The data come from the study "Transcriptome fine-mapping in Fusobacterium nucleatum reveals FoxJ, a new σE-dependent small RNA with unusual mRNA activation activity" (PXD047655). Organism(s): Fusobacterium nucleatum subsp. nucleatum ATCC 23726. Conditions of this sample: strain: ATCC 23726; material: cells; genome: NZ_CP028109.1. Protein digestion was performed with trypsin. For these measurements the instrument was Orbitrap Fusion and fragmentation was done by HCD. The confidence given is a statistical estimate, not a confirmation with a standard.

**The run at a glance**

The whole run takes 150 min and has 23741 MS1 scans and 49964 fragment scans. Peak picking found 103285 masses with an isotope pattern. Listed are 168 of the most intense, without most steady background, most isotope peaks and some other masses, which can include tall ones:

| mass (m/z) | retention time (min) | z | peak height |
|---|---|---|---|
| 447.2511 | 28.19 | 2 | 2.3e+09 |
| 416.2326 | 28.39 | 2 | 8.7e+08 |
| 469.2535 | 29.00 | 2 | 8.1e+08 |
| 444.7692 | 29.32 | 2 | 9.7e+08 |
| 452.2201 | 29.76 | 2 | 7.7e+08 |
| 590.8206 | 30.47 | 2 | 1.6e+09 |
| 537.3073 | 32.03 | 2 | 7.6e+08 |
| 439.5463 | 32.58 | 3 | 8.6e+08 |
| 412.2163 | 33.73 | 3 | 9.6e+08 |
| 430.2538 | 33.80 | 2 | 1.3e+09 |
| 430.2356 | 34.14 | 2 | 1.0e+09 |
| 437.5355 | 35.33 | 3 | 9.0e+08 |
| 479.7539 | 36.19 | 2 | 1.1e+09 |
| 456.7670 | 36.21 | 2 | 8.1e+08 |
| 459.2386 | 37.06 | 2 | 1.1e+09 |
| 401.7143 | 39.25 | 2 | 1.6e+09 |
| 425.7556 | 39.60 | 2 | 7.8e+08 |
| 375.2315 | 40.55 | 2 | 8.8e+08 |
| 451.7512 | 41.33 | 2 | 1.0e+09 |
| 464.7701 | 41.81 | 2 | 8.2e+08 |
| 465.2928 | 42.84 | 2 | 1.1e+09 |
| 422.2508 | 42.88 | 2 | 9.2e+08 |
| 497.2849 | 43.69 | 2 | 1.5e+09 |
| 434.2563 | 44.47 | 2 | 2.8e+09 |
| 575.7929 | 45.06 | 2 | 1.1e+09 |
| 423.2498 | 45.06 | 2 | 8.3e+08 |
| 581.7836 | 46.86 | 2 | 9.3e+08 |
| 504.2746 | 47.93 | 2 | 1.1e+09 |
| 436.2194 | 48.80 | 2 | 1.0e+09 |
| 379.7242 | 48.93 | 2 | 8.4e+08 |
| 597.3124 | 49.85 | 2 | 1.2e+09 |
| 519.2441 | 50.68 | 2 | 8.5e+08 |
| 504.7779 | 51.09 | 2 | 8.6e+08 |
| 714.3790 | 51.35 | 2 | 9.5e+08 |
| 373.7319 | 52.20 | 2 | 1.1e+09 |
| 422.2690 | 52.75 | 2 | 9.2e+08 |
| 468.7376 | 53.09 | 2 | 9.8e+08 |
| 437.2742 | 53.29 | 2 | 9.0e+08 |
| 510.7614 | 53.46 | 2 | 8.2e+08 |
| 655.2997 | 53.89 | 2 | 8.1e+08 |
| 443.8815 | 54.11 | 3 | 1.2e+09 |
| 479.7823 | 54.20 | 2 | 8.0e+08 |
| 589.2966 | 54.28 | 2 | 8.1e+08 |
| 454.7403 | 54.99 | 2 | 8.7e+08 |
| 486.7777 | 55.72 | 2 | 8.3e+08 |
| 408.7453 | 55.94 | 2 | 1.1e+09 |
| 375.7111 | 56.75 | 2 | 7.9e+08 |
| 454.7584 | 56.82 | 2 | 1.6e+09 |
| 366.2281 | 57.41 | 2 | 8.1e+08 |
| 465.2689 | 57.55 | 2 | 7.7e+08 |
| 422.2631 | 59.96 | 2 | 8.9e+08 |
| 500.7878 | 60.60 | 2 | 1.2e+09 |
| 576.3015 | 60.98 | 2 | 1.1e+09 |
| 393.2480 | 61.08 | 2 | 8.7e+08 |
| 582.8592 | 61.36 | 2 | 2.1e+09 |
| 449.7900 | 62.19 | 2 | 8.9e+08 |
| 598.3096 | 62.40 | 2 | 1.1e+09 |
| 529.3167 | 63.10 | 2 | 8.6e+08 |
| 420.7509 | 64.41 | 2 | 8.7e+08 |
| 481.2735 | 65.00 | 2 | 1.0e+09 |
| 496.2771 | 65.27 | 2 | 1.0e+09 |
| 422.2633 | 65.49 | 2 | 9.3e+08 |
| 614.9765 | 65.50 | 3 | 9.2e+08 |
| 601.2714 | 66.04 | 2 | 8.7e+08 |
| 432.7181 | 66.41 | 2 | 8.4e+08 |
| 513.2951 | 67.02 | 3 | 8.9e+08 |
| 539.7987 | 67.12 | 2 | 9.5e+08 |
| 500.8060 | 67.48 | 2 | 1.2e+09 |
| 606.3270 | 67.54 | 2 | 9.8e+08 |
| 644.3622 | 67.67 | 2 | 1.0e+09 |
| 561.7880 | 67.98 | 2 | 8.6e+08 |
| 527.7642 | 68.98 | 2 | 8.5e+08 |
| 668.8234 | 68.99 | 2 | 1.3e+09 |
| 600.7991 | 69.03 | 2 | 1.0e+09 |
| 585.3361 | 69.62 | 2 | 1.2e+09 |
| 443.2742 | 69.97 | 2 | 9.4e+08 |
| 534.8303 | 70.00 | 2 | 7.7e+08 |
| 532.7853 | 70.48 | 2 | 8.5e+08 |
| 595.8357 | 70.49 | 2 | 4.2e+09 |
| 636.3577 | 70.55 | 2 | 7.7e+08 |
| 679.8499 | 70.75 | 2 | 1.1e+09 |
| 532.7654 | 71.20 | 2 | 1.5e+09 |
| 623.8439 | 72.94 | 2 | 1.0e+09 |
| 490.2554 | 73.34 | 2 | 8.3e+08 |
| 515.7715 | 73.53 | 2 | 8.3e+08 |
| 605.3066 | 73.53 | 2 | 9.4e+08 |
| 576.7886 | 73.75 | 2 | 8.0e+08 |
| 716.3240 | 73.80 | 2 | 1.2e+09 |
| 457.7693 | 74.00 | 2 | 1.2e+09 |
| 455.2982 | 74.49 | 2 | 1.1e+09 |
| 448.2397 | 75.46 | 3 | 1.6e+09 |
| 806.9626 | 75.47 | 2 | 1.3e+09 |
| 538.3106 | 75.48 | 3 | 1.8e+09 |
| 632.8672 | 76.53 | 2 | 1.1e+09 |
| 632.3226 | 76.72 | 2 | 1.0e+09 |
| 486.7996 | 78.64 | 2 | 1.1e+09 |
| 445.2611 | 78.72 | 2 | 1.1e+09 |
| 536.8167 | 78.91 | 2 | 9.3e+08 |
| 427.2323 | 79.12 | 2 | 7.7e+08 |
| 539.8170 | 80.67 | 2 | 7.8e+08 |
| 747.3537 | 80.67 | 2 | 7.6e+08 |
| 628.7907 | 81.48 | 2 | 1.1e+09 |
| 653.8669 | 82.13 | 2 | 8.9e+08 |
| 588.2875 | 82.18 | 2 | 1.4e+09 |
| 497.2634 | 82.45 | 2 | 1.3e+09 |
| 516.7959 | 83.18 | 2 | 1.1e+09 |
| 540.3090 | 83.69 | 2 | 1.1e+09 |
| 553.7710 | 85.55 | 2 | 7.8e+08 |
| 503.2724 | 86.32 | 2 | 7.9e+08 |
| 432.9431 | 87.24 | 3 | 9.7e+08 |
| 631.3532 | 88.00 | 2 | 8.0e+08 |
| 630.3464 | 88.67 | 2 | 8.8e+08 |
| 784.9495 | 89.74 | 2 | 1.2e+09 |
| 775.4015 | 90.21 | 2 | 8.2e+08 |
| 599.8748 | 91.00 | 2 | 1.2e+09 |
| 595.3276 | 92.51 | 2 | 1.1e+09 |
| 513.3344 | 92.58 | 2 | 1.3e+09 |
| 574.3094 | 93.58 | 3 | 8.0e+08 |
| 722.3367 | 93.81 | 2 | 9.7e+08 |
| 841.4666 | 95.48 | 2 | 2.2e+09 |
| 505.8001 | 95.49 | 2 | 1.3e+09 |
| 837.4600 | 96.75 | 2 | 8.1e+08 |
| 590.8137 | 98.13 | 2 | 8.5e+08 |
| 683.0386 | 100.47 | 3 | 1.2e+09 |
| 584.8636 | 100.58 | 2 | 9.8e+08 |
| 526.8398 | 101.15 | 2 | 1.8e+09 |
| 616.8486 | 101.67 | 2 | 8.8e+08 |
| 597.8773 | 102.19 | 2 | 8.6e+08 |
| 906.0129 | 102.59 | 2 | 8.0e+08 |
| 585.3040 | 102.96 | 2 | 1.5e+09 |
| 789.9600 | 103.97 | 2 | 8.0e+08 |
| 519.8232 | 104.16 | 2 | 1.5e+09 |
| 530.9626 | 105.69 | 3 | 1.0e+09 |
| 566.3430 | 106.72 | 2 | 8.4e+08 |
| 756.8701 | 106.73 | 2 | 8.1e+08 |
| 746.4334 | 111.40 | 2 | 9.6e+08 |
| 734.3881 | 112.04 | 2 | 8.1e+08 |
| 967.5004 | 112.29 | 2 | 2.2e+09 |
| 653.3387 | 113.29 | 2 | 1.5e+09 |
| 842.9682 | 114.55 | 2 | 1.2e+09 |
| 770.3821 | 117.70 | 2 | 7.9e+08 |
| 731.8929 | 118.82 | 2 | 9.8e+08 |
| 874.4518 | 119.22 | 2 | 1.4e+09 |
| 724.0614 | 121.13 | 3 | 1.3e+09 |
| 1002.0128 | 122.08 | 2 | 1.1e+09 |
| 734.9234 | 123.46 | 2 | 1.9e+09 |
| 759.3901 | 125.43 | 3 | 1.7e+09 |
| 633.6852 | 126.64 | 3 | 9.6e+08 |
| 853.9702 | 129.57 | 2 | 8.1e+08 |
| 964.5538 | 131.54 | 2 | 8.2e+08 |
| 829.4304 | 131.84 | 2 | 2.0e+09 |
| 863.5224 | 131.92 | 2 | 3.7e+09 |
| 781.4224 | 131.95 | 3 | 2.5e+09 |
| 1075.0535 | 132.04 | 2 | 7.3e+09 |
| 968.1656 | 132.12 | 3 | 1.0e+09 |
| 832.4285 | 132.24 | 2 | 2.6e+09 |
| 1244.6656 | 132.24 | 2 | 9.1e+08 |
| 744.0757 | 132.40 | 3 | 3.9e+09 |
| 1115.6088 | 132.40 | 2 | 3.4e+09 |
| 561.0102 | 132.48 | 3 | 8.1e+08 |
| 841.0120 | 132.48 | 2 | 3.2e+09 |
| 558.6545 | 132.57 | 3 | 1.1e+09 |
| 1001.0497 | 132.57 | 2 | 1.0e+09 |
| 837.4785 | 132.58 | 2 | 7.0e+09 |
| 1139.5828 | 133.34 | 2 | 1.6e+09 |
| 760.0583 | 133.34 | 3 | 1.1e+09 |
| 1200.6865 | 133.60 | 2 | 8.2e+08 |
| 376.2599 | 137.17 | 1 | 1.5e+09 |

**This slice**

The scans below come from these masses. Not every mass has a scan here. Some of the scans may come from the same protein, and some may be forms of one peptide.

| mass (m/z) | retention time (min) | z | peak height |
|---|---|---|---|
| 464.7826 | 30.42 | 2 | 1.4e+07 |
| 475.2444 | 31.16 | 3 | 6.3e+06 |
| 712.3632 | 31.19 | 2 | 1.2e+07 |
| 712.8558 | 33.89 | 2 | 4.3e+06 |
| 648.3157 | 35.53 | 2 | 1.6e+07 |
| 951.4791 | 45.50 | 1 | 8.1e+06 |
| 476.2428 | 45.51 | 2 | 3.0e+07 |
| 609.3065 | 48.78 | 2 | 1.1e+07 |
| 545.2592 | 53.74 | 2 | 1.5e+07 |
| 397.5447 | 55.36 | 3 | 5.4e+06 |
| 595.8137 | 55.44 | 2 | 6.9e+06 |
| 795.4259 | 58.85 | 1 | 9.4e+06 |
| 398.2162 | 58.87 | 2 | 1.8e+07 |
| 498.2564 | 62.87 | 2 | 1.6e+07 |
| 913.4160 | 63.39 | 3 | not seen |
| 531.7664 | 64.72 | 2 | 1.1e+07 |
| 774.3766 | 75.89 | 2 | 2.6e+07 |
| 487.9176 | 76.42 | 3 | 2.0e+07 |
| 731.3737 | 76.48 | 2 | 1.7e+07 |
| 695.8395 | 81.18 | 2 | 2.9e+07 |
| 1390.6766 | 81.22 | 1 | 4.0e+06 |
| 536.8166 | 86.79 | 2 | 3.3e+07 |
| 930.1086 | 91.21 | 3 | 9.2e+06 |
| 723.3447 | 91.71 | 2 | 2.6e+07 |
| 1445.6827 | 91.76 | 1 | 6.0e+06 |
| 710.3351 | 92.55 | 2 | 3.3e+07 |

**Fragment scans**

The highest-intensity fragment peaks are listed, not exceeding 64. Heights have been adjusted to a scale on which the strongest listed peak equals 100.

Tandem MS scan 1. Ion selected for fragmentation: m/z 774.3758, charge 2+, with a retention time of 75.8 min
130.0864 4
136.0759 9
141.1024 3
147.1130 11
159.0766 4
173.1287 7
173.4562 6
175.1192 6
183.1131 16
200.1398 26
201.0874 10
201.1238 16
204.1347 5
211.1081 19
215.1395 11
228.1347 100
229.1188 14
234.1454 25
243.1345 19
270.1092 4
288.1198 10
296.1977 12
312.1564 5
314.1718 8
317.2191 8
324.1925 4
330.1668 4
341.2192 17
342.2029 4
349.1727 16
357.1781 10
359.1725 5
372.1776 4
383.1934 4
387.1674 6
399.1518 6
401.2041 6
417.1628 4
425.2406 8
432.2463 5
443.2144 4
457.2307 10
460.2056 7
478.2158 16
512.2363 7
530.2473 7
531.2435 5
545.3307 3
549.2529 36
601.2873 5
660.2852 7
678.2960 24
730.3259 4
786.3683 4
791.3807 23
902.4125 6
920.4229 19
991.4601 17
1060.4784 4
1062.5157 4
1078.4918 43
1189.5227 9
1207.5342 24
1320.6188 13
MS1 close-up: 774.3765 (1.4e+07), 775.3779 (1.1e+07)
Putative IDs: {"INLESAELEAEDSK": 0.99}
Protein: TolC family protein (HMPREF0397_1344, D5RDQ9)
Fragment assignments: [(130.0864, "y1-NH3"), (147.1130, "y1"), (159.0766, "int SA"), (200.1398, "a2"), (201.0874, "int AE"), (211.1081, "b2-NH3"), (215.1395, "int LE-CO"), (228.1347, "b2"), (234.1454, "y2"), (243.1345, "int LE"), (270.1092, "int ESA-H2O"), (288.1198, "int ESA"), (312.1564, "int LES-H2O"), (314.1718, "int AEL"), (324.1925, "b3-NH3"), (330.1668, "int LES"), (341.2192, "b3"), (349.1727, "y3"), (357.1781, "int NLE"), (372.1776, "int ELE"), (401.2041, "int LESA"), (417.1628, "int ESAE"), (443.2144, "int AELE"), (460.2056, "y4-H2O"), (478.2158, "y4"), (531.2435, "y5-H2O"), (549.2529, "y5"), (660.2852, "y6-H2O"), (678.2960, "y6"), (791.3807, "y7"), (902.4125, "y8-H2O"), (920.4229, "y8"), (991.4601, "y9"), (1060.4784, "y10-H2O"), (1078.4918, "y10"), (1189.5227, "y11-H2O"), (1207.5342, "y11"), (1320.6188, "y12")]

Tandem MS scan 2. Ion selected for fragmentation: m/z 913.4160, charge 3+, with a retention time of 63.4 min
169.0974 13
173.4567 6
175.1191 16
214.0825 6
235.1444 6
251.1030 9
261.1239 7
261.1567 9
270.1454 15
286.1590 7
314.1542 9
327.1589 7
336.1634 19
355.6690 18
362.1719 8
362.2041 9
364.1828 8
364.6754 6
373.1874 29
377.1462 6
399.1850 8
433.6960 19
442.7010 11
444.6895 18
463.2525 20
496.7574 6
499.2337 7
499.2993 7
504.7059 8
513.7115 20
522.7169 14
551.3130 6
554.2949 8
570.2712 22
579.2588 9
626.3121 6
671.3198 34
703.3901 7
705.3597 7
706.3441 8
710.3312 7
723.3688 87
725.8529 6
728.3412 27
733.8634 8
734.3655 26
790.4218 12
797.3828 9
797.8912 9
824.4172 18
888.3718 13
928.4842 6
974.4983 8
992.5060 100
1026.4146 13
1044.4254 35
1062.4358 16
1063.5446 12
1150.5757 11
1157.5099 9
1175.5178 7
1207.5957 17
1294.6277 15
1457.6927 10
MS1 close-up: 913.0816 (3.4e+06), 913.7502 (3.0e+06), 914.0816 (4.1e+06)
Putative IDs: not identified

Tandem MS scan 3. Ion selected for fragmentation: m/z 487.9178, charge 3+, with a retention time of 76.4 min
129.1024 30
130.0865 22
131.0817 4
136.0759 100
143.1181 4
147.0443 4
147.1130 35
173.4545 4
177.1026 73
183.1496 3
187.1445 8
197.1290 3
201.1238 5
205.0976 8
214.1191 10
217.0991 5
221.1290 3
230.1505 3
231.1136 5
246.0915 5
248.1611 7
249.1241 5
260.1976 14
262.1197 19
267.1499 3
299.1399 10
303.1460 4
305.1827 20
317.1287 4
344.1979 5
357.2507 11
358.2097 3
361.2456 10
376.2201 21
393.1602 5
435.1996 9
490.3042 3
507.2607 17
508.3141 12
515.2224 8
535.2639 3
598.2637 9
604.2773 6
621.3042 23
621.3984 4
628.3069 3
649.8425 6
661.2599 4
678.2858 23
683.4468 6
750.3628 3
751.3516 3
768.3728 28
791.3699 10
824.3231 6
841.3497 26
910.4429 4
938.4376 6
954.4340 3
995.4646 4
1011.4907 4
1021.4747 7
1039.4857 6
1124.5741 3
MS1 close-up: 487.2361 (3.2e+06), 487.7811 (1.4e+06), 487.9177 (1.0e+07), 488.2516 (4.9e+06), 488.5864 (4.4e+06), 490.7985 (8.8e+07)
Putative IDs: {"YYRDQDLFTIK": 0.99}
Protein: TolC family protein (HMPREF0397_1344, D5RDQ9)
Fragment assignments: [(129.1024, "y1-H2O"), (130.0865, "y1-NH3"), (136.0759, "Y immonium"), (147.1130, "y1"), (260.1976, "y2"), (299.1399, "a2"), (361.2456, "y3"), (435.1996, "int YRD"), (490.3042, "y4-H2O"), (508.3141, "y4"), (515.2224, "int RDQD"), (598.2637, "b4"), (621.3984, "y5"), (649.8425, "y10(2+)"), (824.3231, "b6-NH3"), (841.3497, "b6"), (954.4340, "b7")]
Probable second peptide in the scan: GFFNMAGTK, charge 2, m/z 486.73; its peaks: b2 205.0976, y2 248.1611, y3 305.1827, y4 376.2201, y5 507.2607, y6 621.3042, y7 768.3728

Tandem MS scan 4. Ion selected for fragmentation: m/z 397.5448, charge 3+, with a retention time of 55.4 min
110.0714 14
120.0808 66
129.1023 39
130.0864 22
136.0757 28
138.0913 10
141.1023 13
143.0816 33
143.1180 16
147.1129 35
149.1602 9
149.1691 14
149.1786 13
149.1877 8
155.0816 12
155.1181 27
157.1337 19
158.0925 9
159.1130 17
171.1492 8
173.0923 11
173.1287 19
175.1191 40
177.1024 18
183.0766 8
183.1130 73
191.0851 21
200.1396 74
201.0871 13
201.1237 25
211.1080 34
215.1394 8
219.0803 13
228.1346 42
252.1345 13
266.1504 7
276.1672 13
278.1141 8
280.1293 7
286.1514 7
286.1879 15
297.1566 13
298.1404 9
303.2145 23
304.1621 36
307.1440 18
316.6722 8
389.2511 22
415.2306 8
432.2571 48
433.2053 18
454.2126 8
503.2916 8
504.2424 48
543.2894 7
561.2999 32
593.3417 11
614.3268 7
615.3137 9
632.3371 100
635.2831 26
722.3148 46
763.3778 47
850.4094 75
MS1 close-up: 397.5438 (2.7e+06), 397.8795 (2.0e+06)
Putative IDs: {"LNLSMAEERK": 0.99}
Protein: TolC family protein (HMPREF0397_1344, D5RDQ9)
Fragment assignments: [(129.1023, "y1-H2O"), (130.0864, "y1-NH3"), (147.1129, "y1"), (200.1396, "a2"), (211.1080, "b2-NH3"), (228.1346, "b2"), (286.1879, "y2-NH3"), (303.2145, "y2"), (316.6722, "y5(2+)"), (415.2306, "y3-NH3"), (432.2571, "y3"), (543.2894, "y4-H2O"), (561.2999, "y4"), (614.3268, "y5-H2O"), (615.3137, "y5-NH3"), (632.3371, "y5"), (763.3778, "y6"), (850.4094, "y7")]

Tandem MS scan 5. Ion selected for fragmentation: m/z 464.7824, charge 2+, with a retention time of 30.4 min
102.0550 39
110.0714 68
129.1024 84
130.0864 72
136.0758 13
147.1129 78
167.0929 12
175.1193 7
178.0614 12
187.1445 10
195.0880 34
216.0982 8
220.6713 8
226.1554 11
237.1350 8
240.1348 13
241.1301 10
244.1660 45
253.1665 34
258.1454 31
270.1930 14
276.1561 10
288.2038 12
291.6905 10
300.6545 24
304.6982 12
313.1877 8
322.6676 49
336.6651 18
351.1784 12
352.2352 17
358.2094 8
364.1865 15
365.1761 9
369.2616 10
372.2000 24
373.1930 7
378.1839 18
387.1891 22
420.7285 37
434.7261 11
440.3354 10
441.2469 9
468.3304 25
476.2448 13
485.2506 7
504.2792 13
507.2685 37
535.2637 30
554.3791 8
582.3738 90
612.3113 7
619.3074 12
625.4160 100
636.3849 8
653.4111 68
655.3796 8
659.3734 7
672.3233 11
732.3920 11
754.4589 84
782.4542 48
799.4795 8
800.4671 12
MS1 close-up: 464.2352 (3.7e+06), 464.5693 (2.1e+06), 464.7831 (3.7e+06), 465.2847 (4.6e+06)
Putative IDs: {"IRVVNAEK": 0.99}
Protein: TolC family protein (HMPREF0397_1344, D5RDQ9)
Fragment assignments: [(102.0550, "E immonium"), (129.1024, "y1-H2O"), (130.0864, "y1-NH3"), (147.1129, "y1"), (226.1554, "b4-NH3(2+)"), (253.1665, "b2-NH3"), (258.1454, "y2-H2O"), (270.1930, "b2"), (276.1561, "y2"), (291.6905, "b5(2+)"), (313.1877, "int VVN"), (352.2352, "b3-NH3"), (369.2616, "b3"), (440.3354, "a4"), (468.3304, "b4"), (554.3791, "a5"), (582.3738, "b5"), (625.4160, "a6"), (636.3849, "b6-NH3"), (653.4111, "b6"), (659.3734, "y6"), (754.4589, "a7"), (782.4542, "b7")]
Probable second peptide in the scan: TRNYHTLM[+15.9949]NPK, charge 3, m/z 464.24; its peaks: y2 244.1660, y3 358.2094, b3 372.2000, b4 535.2637, b5 672.3233

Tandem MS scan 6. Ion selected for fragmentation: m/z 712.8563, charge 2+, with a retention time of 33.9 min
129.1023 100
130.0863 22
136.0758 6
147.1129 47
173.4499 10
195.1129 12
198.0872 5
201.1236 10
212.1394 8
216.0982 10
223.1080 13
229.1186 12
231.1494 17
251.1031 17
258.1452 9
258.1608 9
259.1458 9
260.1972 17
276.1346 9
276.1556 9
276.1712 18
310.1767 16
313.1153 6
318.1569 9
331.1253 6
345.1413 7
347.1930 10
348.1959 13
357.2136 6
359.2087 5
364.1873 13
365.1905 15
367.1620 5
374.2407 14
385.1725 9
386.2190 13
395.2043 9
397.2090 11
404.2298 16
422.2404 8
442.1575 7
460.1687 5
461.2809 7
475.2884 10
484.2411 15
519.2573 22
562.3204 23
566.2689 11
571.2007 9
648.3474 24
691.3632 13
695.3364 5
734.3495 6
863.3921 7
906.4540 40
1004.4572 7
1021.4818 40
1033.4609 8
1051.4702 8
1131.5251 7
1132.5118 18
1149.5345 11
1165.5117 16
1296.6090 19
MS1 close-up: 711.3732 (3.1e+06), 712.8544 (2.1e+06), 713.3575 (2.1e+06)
Putative IDs: {"KFQN[+0.9840]SQESTNIK": 0.99}
Protein: TolC family protein (HMPREF0397_1344, D5RDQ9)
Fragment assignments: [(129.1023, "y1-H2O"), (130.0863, "y1-NH3"), (147.1129, "y1"), (198.0872, "int SQ-H2O"), (216.0982, "int SQ"), (258.1608, "b2-H2O"), (259.1458, "b2-NH3"), (260.1972, "y2"), (276.1346, "int FQ"), (276.1712, "b2"), (313.1153, "int QN[+0.9840]S-H2O"), (331.1253, "int QN[+0.9840]S"), (345.1413, "int SQE"), (357.2136, "y3-NH3"), (374.2407, "y3"), (386.2190, "b3-H2O"), (404.2298, "b3"), (460.1687, "int N[+0.9840]SQE"), (475.2884, "y4"), (519.2573, "b4"), (562.3204, "y5"), (566.2689, "y10-H2O(2+)"), (691.3632, "y6"), (734.3495, "b6"), (863.3921, "b7"), (906.4540, "y8"), (1004.4572, "y9-NH3"), (1021.4818, "y9"), (1033.4609, "b9-H2O"), (1051.4702, "b9"), (1131.5251, "y10-H2O"), (1132.5118, "y10-NH3"), (1149.5345, "y10"), (1165.5117, "b10"), (1296.6090, "y11")]

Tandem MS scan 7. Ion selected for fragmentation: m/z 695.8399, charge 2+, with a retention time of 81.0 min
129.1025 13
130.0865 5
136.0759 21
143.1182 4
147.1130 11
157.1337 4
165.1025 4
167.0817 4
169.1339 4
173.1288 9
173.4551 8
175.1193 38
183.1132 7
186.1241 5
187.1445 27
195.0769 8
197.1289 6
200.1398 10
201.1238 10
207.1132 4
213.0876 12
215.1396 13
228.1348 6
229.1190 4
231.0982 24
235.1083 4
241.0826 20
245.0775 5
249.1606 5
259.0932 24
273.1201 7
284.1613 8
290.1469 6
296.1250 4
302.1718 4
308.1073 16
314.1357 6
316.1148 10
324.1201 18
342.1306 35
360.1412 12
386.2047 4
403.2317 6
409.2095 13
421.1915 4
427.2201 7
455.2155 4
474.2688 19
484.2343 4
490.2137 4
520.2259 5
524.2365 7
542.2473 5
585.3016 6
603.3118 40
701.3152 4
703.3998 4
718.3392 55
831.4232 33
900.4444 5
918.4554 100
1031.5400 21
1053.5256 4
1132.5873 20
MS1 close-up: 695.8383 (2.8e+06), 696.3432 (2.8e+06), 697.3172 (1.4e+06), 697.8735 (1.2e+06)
Putative IDs: {"EETLSIDEALDR": 0.99}
Protein: TolC family protein (HMPREF0397_1344, D5RDQ9)
Fragment assignments: [(173.1288, "int LS-CO"), (175.1193, "y1"), (183.1132, "int LS-H2O"), (187.1445, "int TL-CO"), (197.1289, "int TL-H2O"), (201.1238, "int LS"), (215.1396, "int TL"), (229.1190, "int ID"), (231.0982, "a2"), (241.0826, "b2-H2O"), (245.0775, "int DE"), (259.0932, "b2"), (273.1201, "y2-NH3"), (284.1613, "int TLS-H2O"), (290.1469, "y2"), (302.1718, "int TLS"), (316.1148, "int DEA"), (342.1306, "b3-H2O"), (360.1412, "b3"), (386.2047, "y3-NH3"), (403.2317, "y3"), (455.2155, "b4-H2O"), (474.2688, "y4"), (542.2473, "b5-H2O"), (585.3016, "y5-H2O"), (603.3118, "y5"), (701.3152, "y6-NH3"), (718.3392, "y6"), (831.4232, "y7"), (900.4444, "y8-H2O"), (918.4554, "y8"), (1031.5400, "y9"), (1132.5873, "y10")]

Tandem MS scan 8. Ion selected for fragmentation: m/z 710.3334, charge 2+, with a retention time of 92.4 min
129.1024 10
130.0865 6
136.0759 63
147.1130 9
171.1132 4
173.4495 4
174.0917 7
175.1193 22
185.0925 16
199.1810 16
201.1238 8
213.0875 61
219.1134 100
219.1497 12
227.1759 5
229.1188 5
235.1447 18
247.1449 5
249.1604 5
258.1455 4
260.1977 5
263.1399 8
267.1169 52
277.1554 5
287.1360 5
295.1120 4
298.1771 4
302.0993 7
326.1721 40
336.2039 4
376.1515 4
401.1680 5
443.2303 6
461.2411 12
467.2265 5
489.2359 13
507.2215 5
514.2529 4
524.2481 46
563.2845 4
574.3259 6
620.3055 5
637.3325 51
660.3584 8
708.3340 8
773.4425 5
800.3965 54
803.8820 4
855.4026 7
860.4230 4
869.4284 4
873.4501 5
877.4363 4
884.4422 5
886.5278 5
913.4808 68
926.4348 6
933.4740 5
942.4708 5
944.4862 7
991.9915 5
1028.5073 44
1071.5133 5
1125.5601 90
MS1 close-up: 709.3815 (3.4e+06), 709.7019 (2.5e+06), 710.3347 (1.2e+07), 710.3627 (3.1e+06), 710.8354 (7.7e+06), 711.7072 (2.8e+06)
Putative IDs: {"YMPDLYLGYER": 0.99}
Protein: TolC family protein (HMPREF0397_1344, D5RDQ9)
Fragment assignments: [(136.0759, "Y immonium"), (171.1132, "int LG"), (175.1193, "y1"), (185.0925, "int PD-CO"), (201.1238, "int DL-CO"), (213.0875, "int PD"), (229.1188, "int DL"), (249.1604, "int LY-CO"), (267.1169, "a2"), (277.1554, "int LY"), (287.1360, "y2-NH3"), (295.1120, "b2"), (326.1721, "int PDL"), (467.2265, "y3"), (489.2359, "int PDLY"), (507.2215, "y4-NH3"), (524.2481, "y4"), (563.2845, "y9(2+)"), (620.3055, "y5-NH3"), (637.3325, "y5"), (800.3965, "y6"), (913.4808, "y7"), (1028.5073, "y8"), (1125.5601, "y9")]

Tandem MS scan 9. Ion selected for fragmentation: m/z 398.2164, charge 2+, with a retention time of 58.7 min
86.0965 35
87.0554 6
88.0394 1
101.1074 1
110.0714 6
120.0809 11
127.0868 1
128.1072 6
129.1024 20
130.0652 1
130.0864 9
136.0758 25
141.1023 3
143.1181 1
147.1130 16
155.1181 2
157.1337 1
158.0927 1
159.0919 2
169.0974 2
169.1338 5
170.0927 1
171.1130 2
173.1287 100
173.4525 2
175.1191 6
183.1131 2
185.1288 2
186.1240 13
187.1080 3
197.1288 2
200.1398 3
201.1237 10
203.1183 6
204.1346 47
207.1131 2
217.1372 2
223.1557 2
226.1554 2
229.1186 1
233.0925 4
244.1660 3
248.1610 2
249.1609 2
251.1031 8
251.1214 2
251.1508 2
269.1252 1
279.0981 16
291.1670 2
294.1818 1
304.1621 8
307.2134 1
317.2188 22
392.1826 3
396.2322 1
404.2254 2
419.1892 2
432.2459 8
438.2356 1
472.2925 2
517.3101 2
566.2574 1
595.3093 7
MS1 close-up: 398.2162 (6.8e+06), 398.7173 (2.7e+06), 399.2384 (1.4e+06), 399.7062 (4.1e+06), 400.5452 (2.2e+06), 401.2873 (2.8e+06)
Putative IDs: {"SLYDIGK": 0.99}
Protein: TolC family protein (HMPREF0397_1344, D5RDQ9)
Fragment assignments: [(86.0965, "L/I immonium"), (88.0394, "D immonium"), (101.1074, "K immonium"), (129.1024, "y1-H2O"), (130.0864, "y1-NH3"), (136.0758, "Y immonium"), (143.1181, "int IG-CO"), (147.1130, "y1"), (171.1130, "int IG"), (173.1287, "a2"), (183.1131, "b2-H2O"), (186.1240, "y2-H2O"), (187.1080, "y2-NH3"), (201.1237, "b2"), (204.1346, "y2"), (229.1186, "int DI"), (251.1031, "int YD-CO"), (279.0981, "int YD"), (317.2188, "y3"), (392.1826, "int LYD"), (432.2459, "y4"), (595.3093, "y5")]

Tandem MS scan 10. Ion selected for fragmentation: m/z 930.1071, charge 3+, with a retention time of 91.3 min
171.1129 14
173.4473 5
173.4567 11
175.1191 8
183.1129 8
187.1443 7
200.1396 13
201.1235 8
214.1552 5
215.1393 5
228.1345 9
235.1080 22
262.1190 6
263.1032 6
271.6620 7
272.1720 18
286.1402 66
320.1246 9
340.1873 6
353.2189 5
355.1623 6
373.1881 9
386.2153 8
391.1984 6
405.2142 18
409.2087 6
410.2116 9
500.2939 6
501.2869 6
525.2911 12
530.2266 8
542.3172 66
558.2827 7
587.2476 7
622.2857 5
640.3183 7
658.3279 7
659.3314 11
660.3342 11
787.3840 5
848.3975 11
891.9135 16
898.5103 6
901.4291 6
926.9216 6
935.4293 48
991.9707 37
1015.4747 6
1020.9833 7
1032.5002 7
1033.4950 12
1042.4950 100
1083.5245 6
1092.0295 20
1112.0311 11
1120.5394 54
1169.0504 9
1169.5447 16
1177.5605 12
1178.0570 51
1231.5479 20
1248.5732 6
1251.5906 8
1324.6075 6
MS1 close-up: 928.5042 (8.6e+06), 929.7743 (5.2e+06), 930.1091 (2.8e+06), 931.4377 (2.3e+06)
Putative IDs: {"LGDFN[+0.9840]GVTLSSGYNISENNFDNRPR with an M+1 precursor": 0.85}
Protein: TolC family protein (HMPREF0397_1344, D5RDQ9)
Fragment assignments: [(171.1129, "b2"), (175.1191, "y1"), (183.1129, "int VT-H2O"), (187.1443, "int TL-CO"), (200.1396, "int NI-CO"), (201.1235, "int VT"), (215.1393, "int TL"), (228.1345, "int NI"), (235.1080, "int DF-CO"), (262.1190, "int NF"), (263.1032, "int DF"), (271.6620, "y4(2+)"), (272.1720, "y2"), (286.1402, "b3"), (320.1246, "int GDF"), (391.1984, "int YNI"), (525.2911, "y4-NH3"), (530.2266, "b5-H2O"), (542.3172, "y4"), (587.2476, "b6-H2O"), (640.3183, "y5-NH3"), (787.3840, "y6-NH3"), (848.3975, "y14(2+)"), (891.9135, "y15(2+)"), (901.4291, "b9-NH3"), (926.9216, "y16-NH3(2+)"), (935.4293, "y16(2+)"), (991.9707, "y17(2+)"), (1015.4747, "y8-NH3"), (1032.5002, "y8"), (1033.4950, "y18-H2O(2+)"), (1042.4950, "y18(2+)"), (1083.5245, "y19-NH3(2+)"), (1092.0295, "y19(2+)"), (1112.0311, "y20-NH3(2+)"), (1120.5394, "y20(2+)"), (1169.0504, "y21-H2O(2+)"), (1169.5447, "y21-NH3(2+)"), (1178.0570, "y21(2+)"), (1231.5479, "y10-NH3"), (1248.5732, "y10"), (1251.5906, "y22(2+)")]

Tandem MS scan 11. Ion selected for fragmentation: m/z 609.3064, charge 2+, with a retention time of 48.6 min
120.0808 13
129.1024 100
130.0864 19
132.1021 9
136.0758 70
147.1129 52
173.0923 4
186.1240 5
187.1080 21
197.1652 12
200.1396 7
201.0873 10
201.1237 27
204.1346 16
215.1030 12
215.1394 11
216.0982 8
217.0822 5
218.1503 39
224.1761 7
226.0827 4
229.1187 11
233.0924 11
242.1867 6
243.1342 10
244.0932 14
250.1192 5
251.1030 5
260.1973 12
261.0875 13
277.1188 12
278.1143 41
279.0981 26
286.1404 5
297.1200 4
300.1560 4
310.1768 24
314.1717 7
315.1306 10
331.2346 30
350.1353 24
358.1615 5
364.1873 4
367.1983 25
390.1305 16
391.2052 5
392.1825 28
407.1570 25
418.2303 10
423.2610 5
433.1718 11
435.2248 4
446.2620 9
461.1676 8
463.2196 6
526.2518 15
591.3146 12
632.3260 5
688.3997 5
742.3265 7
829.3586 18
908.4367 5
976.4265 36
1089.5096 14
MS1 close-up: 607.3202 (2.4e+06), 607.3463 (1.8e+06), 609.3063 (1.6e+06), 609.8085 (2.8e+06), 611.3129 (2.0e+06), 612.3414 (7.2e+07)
Putative IDs: {"KLFSTDSEYK": 0.99}
Protein: TolC family protein (HMPREF0397_1344, D5RDQ9)
Fragment assignments: [(120.0808, "F immonium"), (129.1024, "y1-H2O"), (130.0864, "y1-NH3"), (136.0758, "Y immonium"), (147.1129, "y1"), (224.1761, "b2-H2O"), (242.1867, "b2"), (310.1768, "y2"), (526.2518, "y4"), (742.3265, "y6"), (829.3586, "y7"), (908.4367, "b8"), (976.4265, "y8"), (1089.5096, "y9")]

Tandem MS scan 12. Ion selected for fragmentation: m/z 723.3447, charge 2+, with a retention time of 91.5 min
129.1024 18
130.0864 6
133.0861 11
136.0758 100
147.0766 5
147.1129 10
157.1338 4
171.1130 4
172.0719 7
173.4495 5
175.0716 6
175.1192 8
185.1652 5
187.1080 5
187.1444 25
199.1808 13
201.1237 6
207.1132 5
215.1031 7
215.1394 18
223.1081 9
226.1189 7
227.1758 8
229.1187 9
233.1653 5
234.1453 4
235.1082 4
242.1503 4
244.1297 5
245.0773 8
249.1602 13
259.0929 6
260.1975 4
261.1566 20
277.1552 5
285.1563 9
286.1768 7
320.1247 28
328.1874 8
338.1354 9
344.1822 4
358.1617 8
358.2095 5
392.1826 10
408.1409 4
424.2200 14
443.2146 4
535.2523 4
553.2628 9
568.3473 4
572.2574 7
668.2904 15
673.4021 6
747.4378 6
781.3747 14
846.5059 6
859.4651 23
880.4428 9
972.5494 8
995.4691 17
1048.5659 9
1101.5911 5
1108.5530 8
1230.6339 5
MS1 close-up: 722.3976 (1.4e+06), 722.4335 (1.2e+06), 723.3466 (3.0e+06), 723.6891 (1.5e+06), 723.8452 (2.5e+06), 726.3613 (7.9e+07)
Putative IDs: {"SSYLDVIDEYNK": 0.99}
Protein: TolC family protein (HMPREF0397_1344, D5RDQ9)
Fragment assignments: [(129.1024, "y1-H2O"), (130.0864, "y1-NH3"), (136.0758, "Y immonium"), (147.0766, "a2"), (147.1129, "y1"), (175.0716, "b2"), (187.1080, "int DV-CO"), (201.1237, "int LD-CO"), (215.1031, "int DV"), (229.1187, "int LD"), (244.1297, "y2-NH3"), (245.0773, "int DE"), (249.1602, "int YL-CO"), (261.1566, "y2"), (277.1552, "int YL"), (320.1247, "b3-H2O"), (328.1874, "int LDV"), (338.1354, "b3"), (358.1617, "int IDE"), (392.1826, "int YLD"), (408.1409, "int DEY"), (424.2200, "y3"), (443.2146, "int DVID"), (535.2523, "y4-H2O"), (553.2628, "y4"), (668.2904, "y5"), (781.3747, "y6"), (880.4428, "y7"), (995.4691, "y8"), (1108.5530, "y9")]
Probable second peptide in the scan: TLEEIGEALNVTR, charge 2, m/z 722.89; its peaks: y1 175.1192, b2 215.1394, b3 344.1822, y6 673.4021, y8 859.4651, y9 972.5494, y10 1101.5911, y11 1230.6339

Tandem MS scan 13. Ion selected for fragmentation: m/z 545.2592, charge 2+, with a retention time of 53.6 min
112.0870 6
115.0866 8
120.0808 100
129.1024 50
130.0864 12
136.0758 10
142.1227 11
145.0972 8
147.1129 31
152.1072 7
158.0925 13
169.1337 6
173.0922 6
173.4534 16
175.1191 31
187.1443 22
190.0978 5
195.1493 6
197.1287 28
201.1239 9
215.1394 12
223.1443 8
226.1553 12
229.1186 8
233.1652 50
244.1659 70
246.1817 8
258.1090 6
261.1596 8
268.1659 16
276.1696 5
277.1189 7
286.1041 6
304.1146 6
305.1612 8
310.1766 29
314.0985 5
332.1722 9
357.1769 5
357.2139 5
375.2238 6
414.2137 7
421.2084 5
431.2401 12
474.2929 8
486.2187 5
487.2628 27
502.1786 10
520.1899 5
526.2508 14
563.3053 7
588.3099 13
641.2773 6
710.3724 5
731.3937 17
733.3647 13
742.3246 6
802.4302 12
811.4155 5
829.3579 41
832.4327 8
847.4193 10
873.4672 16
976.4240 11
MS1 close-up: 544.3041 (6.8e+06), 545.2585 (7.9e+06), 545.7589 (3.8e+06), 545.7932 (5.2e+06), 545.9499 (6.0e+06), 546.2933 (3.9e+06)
Against scan 11, the neutral mass is about 128.09 Da lighter. Recurring here: scan 11's y1, y2, y4, y6, y7 and y8.
Putative IDs: {"LFSTDSEYK": 0.99}
Protein: TolC family protein (HMPREF0397_1344, D5RDQ9)
Fragment assignments: [(120.0808, "F immonium"), (129.1024, "y1-H2O"), (130.0864, "y1-NH3"), (136.0758, "Y immonium"), (147.1129, "y1"), (233.1652, "a2"), (261.1596, "b2"), (286.1041, "int STD-H2O"), (304.1146, "int STD"), (310.1766, "y2"), (421.2084, "y3-H2O"), (526.2508, "y4"), (641.2773, "y5"), (742.3246, "y6"), (829.3579, "y7"), (976.4240, "y8")]
Probable second peptide in the scan: LTAAGAEVEVK, charge 2, m/z 544.30; its peaks: b2 215.1394, y2 246.1817, b4 357.2139, y3 375.2238, y4 474.2929, y7 731.3937, y8 802.4302, y9 873.4672

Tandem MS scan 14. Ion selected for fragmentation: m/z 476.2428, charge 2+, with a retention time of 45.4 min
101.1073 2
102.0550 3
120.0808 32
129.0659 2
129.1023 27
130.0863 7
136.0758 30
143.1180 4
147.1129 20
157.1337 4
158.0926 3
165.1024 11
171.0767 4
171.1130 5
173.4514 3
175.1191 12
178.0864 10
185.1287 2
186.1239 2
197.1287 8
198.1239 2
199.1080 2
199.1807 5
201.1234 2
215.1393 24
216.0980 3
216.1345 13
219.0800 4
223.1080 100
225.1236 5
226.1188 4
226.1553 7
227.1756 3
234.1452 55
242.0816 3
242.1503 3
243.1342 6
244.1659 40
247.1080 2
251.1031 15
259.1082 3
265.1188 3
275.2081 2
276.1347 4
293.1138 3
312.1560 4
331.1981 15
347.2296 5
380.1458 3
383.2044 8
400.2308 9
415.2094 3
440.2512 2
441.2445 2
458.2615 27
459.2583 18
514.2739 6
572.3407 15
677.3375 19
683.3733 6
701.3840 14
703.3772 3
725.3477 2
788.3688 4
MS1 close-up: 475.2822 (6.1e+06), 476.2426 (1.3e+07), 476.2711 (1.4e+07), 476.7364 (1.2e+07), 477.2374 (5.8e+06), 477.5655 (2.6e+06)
Putative IDs: {"SYELGASPK": 0.99}
Protein: TolC family protein (HMPREF0397_1344, D5RDQ9)
Fragment assignments: [(101.1073, "K immonium"), (102.0550, "E immonium"), (129.0659, "int GA"), (129.1023, "y1-H2O"), (130.0863, "y1-NH3"), (136.0758, "Y immonium"), (143.1180, "int LG-CO"), (147.1129, "y1"), (171.1130, "int LG"), (215.1393, "int EL-CO"), (216.0980, "int GAS"), (223.1080, "a2"), (225.1236, "int EL-H2O"), (226.1553, "y2-H2O"), (242.1503, "int LGA"), (243.1342, "int EL"), (244.1659, "y2"), (251.1031, "b2"), (265.1188, "int YE-CO"), (293.1138, "int YE"), (331.1981, "y3"), (380.1458, "b3"), (441.2445, "y5-H2O"), (459.2583, "y5"), (572.3407, "y6"), (683.3733, "y7-H2O"), (701.3840, "y7")]

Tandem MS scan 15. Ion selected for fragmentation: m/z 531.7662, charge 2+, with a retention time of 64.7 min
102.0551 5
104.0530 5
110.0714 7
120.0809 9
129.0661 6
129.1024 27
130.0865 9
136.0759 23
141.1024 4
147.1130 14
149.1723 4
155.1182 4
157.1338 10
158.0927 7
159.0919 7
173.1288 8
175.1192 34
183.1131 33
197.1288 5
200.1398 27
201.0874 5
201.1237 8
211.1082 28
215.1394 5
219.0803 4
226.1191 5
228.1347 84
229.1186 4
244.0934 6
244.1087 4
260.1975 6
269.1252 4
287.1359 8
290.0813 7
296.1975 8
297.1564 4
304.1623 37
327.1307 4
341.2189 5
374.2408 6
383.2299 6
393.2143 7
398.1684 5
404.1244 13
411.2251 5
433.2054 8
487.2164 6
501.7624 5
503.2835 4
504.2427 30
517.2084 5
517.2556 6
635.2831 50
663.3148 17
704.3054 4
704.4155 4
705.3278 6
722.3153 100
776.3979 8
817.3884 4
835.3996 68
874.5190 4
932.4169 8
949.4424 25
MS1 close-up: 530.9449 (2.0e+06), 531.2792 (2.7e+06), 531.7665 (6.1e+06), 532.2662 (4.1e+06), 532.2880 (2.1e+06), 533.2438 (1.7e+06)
Compared with scan 4, the neutral mass is about 128.09 Da lighter. The peaks in common include scan 4's b2. Shifted by that mass: that scan's y2 to 175.1192 (y1 here), y3 to 304.1623 (y2 here), y4 to 433.2054 (y3 here), y5 to 504.2427 (y4 here), y6 to 635.2831 (y5 here).
Putative IDs: {"LNLSMAEER": 0.99}
Protein: TolC family protein (HMPREF0397_1344, D5RDQ9)
Fragment assignments: [(102.0551, "E immonium"), (104.0530, "M immonium"), (158.0927, "y1-NH3"), (173.1288, "int LS-CO"), (175.1192, "y1"), (183.1131, "int LS-H2O"), (200.1398, "a2"), (201.0874, "int AE"), (201.1237, "int LS"), (211.1082, "b2-NH3"), (219.0803, "int SM"), (228.1347, "b2"), (244.1087, "y4-NH3(2+)"), (287.1359, "y2-NH3"), (304.1623, "y2"), (341.2189, "b3"), (411.2251, "b4-NH3"), (433.2054, "y3"), (487.2164, "y4-NH3"), (504.2427, "y4"), (635.2831, "y5"), (704.3054, "y6-H2O"), (722.3153, "y6"), (817.3884, "y7-H2O"), (835.3996, "y7"), (932.4169, "y8-NH3"), (949.4424, "y8")]

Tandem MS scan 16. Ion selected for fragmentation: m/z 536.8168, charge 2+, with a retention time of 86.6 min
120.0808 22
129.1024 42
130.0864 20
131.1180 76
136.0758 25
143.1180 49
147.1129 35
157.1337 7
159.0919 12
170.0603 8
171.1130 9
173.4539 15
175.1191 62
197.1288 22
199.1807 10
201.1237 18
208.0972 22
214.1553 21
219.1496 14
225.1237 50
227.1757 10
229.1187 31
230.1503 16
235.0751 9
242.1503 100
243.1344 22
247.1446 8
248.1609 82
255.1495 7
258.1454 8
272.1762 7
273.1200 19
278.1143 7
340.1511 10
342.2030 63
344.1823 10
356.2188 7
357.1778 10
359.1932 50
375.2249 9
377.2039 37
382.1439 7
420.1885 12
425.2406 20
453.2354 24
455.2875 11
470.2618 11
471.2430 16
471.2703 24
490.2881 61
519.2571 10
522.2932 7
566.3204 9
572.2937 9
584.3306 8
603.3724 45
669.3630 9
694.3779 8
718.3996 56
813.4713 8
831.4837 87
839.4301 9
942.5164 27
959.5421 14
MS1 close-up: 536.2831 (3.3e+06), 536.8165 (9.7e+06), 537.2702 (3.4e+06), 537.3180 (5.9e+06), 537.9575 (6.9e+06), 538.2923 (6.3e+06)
Putative IDs: {"IQIDILETK": 0.50, "LQIDILETK": 0.50}
Protein: TolC family protein (HMPREF0397_1344, D5RDQ9)
Fragment assignments (first sequence): [(129.1024, "y1-H2O"), (130.0864, "y1-NH3"), (147.1129, "y1"), (199.1807, "int IL-CO"), (201.1237, "int ID-CO"), (214.1553, "a2"), (225.1237, "b2-NH3"), (227.1757, "int IL"), (229.1187, "int ID"), (230.1503, "y2-H2O"), (242.1503, "b2"), (243.1344, "int LE"), (248.1609, "y2"), (342.2030, "int IDI"), (344.1823, "int LET"), (356.2188, "int ILE"), (357.1778, "int QID"), (359.1932, "y3-H2O"), (377.2039, "y3"), (453.2354, "b4-NH3"), (455.2875, "int IDIL"), (470.2618, "b4"), (471.2430, "int DILE"), (471.2703, "y8-H2O(2+)"), (490.2881, "y4"), (566.3204, "b5-NH3"), (603.3724, "y5"), (718.3996, "y6"), (813.4713, "y7-H2O"), (831.4837, "y7"), (942.5164, "y8-NH3"), (959.5421, "y8")]
Probable second peptide in the scan: GISM[+15.9949]FFVEK, charge 2, m/z 537.27; its peaks: b2 171.1130, b3 258.1454, y3 375.2249, y4 522.2932, y5 669.3630

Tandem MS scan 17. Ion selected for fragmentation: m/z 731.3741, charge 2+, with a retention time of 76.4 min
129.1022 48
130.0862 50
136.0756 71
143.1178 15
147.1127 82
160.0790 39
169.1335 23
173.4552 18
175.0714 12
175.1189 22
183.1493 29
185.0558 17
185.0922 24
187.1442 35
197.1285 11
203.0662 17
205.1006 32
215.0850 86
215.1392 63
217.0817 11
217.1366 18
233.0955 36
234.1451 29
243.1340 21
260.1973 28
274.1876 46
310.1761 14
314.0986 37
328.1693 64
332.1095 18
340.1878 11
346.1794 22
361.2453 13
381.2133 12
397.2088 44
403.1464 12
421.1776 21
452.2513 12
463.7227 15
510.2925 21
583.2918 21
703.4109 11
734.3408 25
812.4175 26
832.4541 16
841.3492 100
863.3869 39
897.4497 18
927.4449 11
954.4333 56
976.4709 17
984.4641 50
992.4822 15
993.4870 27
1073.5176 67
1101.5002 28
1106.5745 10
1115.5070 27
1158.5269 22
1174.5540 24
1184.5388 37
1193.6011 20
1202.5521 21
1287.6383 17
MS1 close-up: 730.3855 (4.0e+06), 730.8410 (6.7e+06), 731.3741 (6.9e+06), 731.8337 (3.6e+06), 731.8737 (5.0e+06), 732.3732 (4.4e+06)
The same neutral mass as scan 3, at another charge and at about the same time. Shared peaks include that scan's b6, b7, y1, y2 and y3.
Putative IDs: {"YYRDQDLFTIK": 0.99}
Protein: TolC family protein (HMPREF0397_1344, D5RDQ9)
Fragment assignments: [(129.1022, "y1-H2O"), (130.0862, "y1-NH3"), (136.0756, "Y immonium"), (147.1127, "y1"), (260.1973, "y2"), (361.2453, "y3"), (421.1776, "b6(2+)"), (841.3492, "b6"), (954.4333, "b7"), (1101.5002, "b8"), (1174.5540, "a9"), (1184.5388, "b9-H2O"), (1202.5521, "b9")]
Probable second peptide in the scan: MTLMGDGSSALYSK, charge 2, m/z 730.84; its peaks: b2 233.0955, y2 234.1451, b3 346.1794, y3 397.2088, y4 510.2925, y8 812.4175, y9 927.4449, y10 984.4641, y11 1115.5070

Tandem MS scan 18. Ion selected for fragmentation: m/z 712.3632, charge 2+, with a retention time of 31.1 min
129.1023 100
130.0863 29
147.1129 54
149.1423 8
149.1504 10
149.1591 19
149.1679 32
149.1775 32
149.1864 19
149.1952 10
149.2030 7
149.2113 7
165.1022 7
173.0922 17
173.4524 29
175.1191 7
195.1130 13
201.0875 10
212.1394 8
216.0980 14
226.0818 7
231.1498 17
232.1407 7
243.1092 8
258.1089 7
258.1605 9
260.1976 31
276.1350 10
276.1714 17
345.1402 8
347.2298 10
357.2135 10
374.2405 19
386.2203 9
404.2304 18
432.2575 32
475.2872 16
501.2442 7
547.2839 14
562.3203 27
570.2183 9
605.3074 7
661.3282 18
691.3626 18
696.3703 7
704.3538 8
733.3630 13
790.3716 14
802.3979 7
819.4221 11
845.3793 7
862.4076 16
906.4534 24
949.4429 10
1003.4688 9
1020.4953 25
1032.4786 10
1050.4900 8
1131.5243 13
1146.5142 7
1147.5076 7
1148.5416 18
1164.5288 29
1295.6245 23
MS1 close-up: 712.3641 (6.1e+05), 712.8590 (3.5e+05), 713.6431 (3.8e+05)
Compared with scan 6, the neutral mass is about 0.99 Da lighter. Shared peaks include that scan's b3, y1, y2, y3, y4, y5, y6 and y8. Shifted by that mass: scan 6's b6 to 733.3630, b7 to 862.4076, b9 to 1050.4900, b10 to 1164.5288, y9 to 1020.4953.
Putative IDs: {"KFQNSQESTNIK": 0.99}
Protein: TolC family protein (HMPREF0397_1344, D5RDQ9)
Fragment assignments: [(129.1023, "y1-H2O"), (130.0863, "y1-NH3"), (147.1129, "y1"), (216.0980, "int SQ"), (243.1092, "int QN"), (258.1089, "int QE"), (258.1605, "b2-H2O"), (260.1976, "y2"), (276.1350, "int FQ"), (276.1714, "b2"), (345.1402, "int SQE"), (357.2135, "y3-NH3"), (374.2405, "y3"), (386.2203, "b3-H2O"), (404.2304, "b3"), (475.2872, "y4"), (501.2442, "b4-NH3"), (562.3203, "y5"), (605.3074, "b5"), (691.3626, "y6"), (733.3630, "b6"), (802.3979, "y7-NH3"), (819.4221, "y7"), (845.3793, "b7-NH3"), (862.4076, "b7"), (906.4534, "y8"), (949.4429, "b8"), (1003.4688, "y9-NH3"), (1020.4953, "y9"), (1032.4786, "b9-H2O"), (1050.4900, "b9"), (1131.5243, "y10-NH3"), (1146.5142, "b10-H2O"), (1147.5076, "b10-NH3"), (1164.5288, "b10"), (1295.6245, "y11")]

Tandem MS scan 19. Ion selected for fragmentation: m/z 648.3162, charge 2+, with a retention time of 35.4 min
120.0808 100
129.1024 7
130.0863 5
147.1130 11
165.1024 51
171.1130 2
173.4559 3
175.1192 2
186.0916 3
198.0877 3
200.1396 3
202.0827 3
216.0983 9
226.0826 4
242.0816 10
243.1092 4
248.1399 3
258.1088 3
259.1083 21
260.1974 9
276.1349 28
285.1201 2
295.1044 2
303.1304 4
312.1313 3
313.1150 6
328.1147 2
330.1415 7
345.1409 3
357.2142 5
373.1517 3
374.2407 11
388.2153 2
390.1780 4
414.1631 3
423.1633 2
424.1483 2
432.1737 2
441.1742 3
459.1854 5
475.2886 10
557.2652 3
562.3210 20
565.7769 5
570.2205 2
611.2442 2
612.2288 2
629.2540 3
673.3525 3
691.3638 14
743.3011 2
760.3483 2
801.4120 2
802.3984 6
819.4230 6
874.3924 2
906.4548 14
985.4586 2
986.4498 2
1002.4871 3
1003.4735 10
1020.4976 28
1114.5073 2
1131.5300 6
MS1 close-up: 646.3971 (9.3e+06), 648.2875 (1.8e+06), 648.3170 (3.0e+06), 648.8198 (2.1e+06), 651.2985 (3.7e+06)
Compared with scan 18, this peptide measures about 128.09 Da lighter. The peaks in common include scan 18's y2, y3, y4, y5, y6, y7, y8 and y9. Shifted by that mass: scan 18's b3 to 276.1349 (b2 here).
Putative IDs: {"FQNSQESTNIK": 0.99}
Protein: TolC family protein (HMPREF0397_1344, D5RDQ9)
Fragment assignments: [(120.0808, "F immonium"), (129.1024, "y1-H2O"), (130.0863, "y1-NH3"), (147.1130, "y1"), (198.0877, "int SQ-H2O"), (202.0827, "int NS"), (216.0983, "int SQ"), (243.1092, "int QN"), (248.1399, "a2"), (258.1088, "int QE"), (259.1083, "b2-NH3"), (260.1974, "y2"), (276.1349, "b2"), (285.1201, "int STN-H2O"), (303.1304, "int STN"), (312.1313, "int QNS-H2O"), (330.1415, "int QNS"), (345.1409, "int SQE"), (357.2142, "y3-NH3"), (373.1517, "b3-NH3"), (374.2407, "y3"), (390.1780, "b3"), (432.1737, "int SQES"), (459.1854, "int NSQE"), (475.2886, "y4"), (562.3210, "y5"), (565.7769, "y10-H2O(2+)"), (673.3525, "y6-H2O"), (691.3638, "y6"), (801.4120, "y7-H2O"), (802.3984, "y7-NH3"), (819.4230, "y7"), (906.4548, "y8"), (1002.4871, "y9-H2O"), (1003.4735, "y9-NH3"), (1020.4976, "y9"), (1131.5300, "y10-NH3")]

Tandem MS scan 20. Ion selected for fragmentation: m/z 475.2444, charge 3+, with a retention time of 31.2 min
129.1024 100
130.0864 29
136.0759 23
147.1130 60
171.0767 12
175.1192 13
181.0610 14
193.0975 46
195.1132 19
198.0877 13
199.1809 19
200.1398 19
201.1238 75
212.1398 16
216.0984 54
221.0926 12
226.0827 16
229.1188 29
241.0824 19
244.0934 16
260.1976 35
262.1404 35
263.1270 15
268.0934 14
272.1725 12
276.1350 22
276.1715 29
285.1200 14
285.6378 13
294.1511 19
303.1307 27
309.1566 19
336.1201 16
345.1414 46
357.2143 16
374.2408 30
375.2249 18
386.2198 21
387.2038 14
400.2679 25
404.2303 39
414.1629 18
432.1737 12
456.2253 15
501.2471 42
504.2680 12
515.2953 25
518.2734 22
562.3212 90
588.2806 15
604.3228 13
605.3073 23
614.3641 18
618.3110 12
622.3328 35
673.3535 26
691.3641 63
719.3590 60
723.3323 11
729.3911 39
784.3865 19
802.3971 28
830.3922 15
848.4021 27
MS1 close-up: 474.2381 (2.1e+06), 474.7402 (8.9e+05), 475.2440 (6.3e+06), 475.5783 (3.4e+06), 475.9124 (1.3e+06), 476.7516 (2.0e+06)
The same neutral mass as scan 18, at another charge and at about the same time. Recurring here: scan 18's b2, b3, b5, y1, y2, y3, y5 and y6.
Putative IDs: {"KFQNSQESTNIK": 0.99}
Protein: TolC family protein (HMPREF0397_1344, D5RDQ9)
Fragment assignments: [(129.1024, "y1-H2O"), (130.0864, "y1-NH3"), (147.1130, "y1"), (260.1976, "y2"), (276.1715, "b2"), (285.1200, "int STN-H2O"), (294.1511, "b5-H2O(2+)"), (303.1307, "int STN"), (345.1414, "int SQE"), (357.2143, "y3-NH3"), (374.2408, "y3"), (386.2198, "b3-H2O"), (387.2038, "b3-NH3"), (404.2303, "b3"), (432.1737, "int SQES"), (501.2471, "b4-NH3"), (518.2734, "b4"), (562.3212, "y5"), (588.2806, "b5-NH3"), (605.3073, "b5"), (673.3535, "y6-H2O"), (691.3641, "y6"), (802.3971, "y7-NH3")]

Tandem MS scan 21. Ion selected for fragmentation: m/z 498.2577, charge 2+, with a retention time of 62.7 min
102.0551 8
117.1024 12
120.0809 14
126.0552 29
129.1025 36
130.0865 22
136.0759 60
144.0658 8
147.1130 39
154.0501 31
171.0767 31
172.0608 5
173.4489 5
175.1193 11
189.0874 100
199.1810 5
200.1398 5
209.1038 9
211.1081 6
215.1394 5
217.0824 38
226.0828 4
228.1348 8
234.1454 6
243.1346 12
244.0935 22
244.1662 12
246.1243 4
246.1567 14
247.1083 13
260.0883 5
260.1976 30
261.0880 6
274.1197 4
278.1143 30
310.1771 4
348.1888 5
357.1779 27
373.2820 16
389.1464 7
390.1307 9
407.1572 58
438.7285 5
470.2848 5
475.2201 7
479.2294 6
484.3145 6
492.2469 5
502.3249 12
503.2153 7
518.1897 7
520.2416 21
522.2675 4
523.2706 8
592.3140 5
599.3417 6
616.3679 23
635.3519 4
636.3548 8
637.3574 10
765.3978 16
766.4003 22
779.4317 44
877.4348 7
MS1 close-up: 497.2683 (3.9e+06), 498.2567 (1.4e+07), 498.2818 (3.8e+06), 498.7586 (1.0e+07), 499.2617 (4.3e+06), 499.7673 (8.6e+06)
Putative IDs: {"SEYNELLK": 0.99}
Protein: TolC family protein (HMPREF0397_1344, D5RDQ9)
Fragment assignments: [(102.0551, "E immonium"), (129.1025, "y1-H2O"), (130.0865, "y1-NH3"), (136.0759, "Y immonium"), (147.1130, "y1"), (189.0874, "a2"), (217.0824, "b2"), (260.1976, "y2"), (357.1779, "int NEL"), (373.2820, "y3"), (389.1464, "int EYN-H2O"), (407.1572, "int EYN"), (484.3145, "y4-H2O"), (502.3249, "y4"), (520.2416, "int YNEL"), (599.3417, "y5-NH3"), (616.3679, "y5"), (779.4317, "y6")]

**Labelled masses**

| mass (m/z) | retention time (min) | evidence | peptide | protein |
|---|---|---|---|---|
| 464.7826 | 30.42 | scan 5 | IRVVNAEK | TolC family protein (D5RDQ9) |
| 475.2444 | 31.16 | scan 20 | KFQNSQESTNIK | TolC family protein (D5RDQ9) |
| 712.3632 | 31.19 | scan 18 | KFQNSQESTNIK | TolC family protein (D5RDQ9) |
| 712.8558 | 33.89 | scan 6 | KFQN[+0.9840]SQESTNIK | TolC family protein (D5RDQ9) |
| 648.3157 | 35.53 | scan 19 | FQNSQESTNIK | TolC family protein (D5RDQ9) |
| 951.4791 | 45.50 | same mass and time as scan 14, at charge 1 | SYELGASPK | TolC family protein (D5RDQ9) |
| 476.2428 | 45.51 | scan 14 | SYELGASPK | TolC family protein (D5RDQ9) |
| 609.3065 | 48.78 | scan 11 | KLFSTDSEYK | TolC family protein (D5RDQ9) |
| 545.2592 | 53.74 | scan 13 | LFSTDSEYK | TolC family protein (D5RDQ9) |
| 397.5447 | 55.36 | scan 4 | LNLSMAEERK | TolC family protein (D5RDQ9) |
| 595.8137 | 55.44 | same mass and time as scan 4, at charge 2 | LNLSMAEERK | TolC family protein (D5RDQ9) |
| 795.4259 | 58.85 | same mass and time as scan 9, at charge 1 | SLYDIGK | TolC family protein (D5RDQ9) |
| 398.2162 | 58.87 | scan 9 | SLYDIGK | TolC family protein (D5RDQ9) |
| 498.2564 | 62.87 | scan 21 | SEYNELLK | TolC family protein (D5RDQ9) |
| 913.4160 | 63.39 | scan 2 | unassigned | - |
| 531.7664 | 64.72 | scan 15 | LNLSMAEER | TolC family protein (D5RDQ9) |
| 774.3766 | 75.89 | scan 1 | INLESAELEAEDSK | TolC family protein (D5RDQ9) |
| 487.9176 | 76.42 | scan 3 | YYRDQDLFTIK | TolC family protein (D5RDQ9) |
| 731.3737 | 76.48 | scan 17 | YYRDQDLFTIK | TolC family protein (D5RDQ9) |
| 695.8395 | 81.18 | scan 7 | EETLSIDEALDR | TolC family protein (D5RDQ9) |
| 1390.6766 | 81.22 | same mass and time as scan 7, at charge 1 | EETLSIDEALDR | TolC family protein (D5RDQ9) |
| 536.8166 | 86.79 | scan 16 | IQIDILETK (I or L uncertain) | TolC family protein (D5RDQ9) |
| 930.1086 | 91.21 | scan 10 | LGDFN[+0.9840]GVTLSSGYNISENNFDNRPR with an M+1 precursor | TolC family protein (D5RDQ9) |
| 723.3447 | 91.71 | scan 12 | SSYLDVIDEYNK | TolC family protein (D5RDQ9) |
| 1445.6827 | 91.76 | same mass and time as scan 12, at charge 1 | SSYLDVIDEYNK | TolC family protein (D5RDQ9) |
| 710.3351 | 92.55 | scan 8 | YMPDLYLGYER | TolC family protein (D5RDQ9) |

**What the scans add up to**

- Scans 1, 3, 4, 5, 6, 7, 8, 9, 10, 11, 12, 13, 14, 15, 16, 17, 18, 19, 20 and 21: 17 peptides of TolC family protein (HMPREF0397_1344, D5RDQ9). These scans cover residues 25-36, 48-59, 65-89, 197-228, 231-237, 276-285, 293-303, 313-323, 327-336, 353-360, 365-372 and 400-411 of its 437 residues.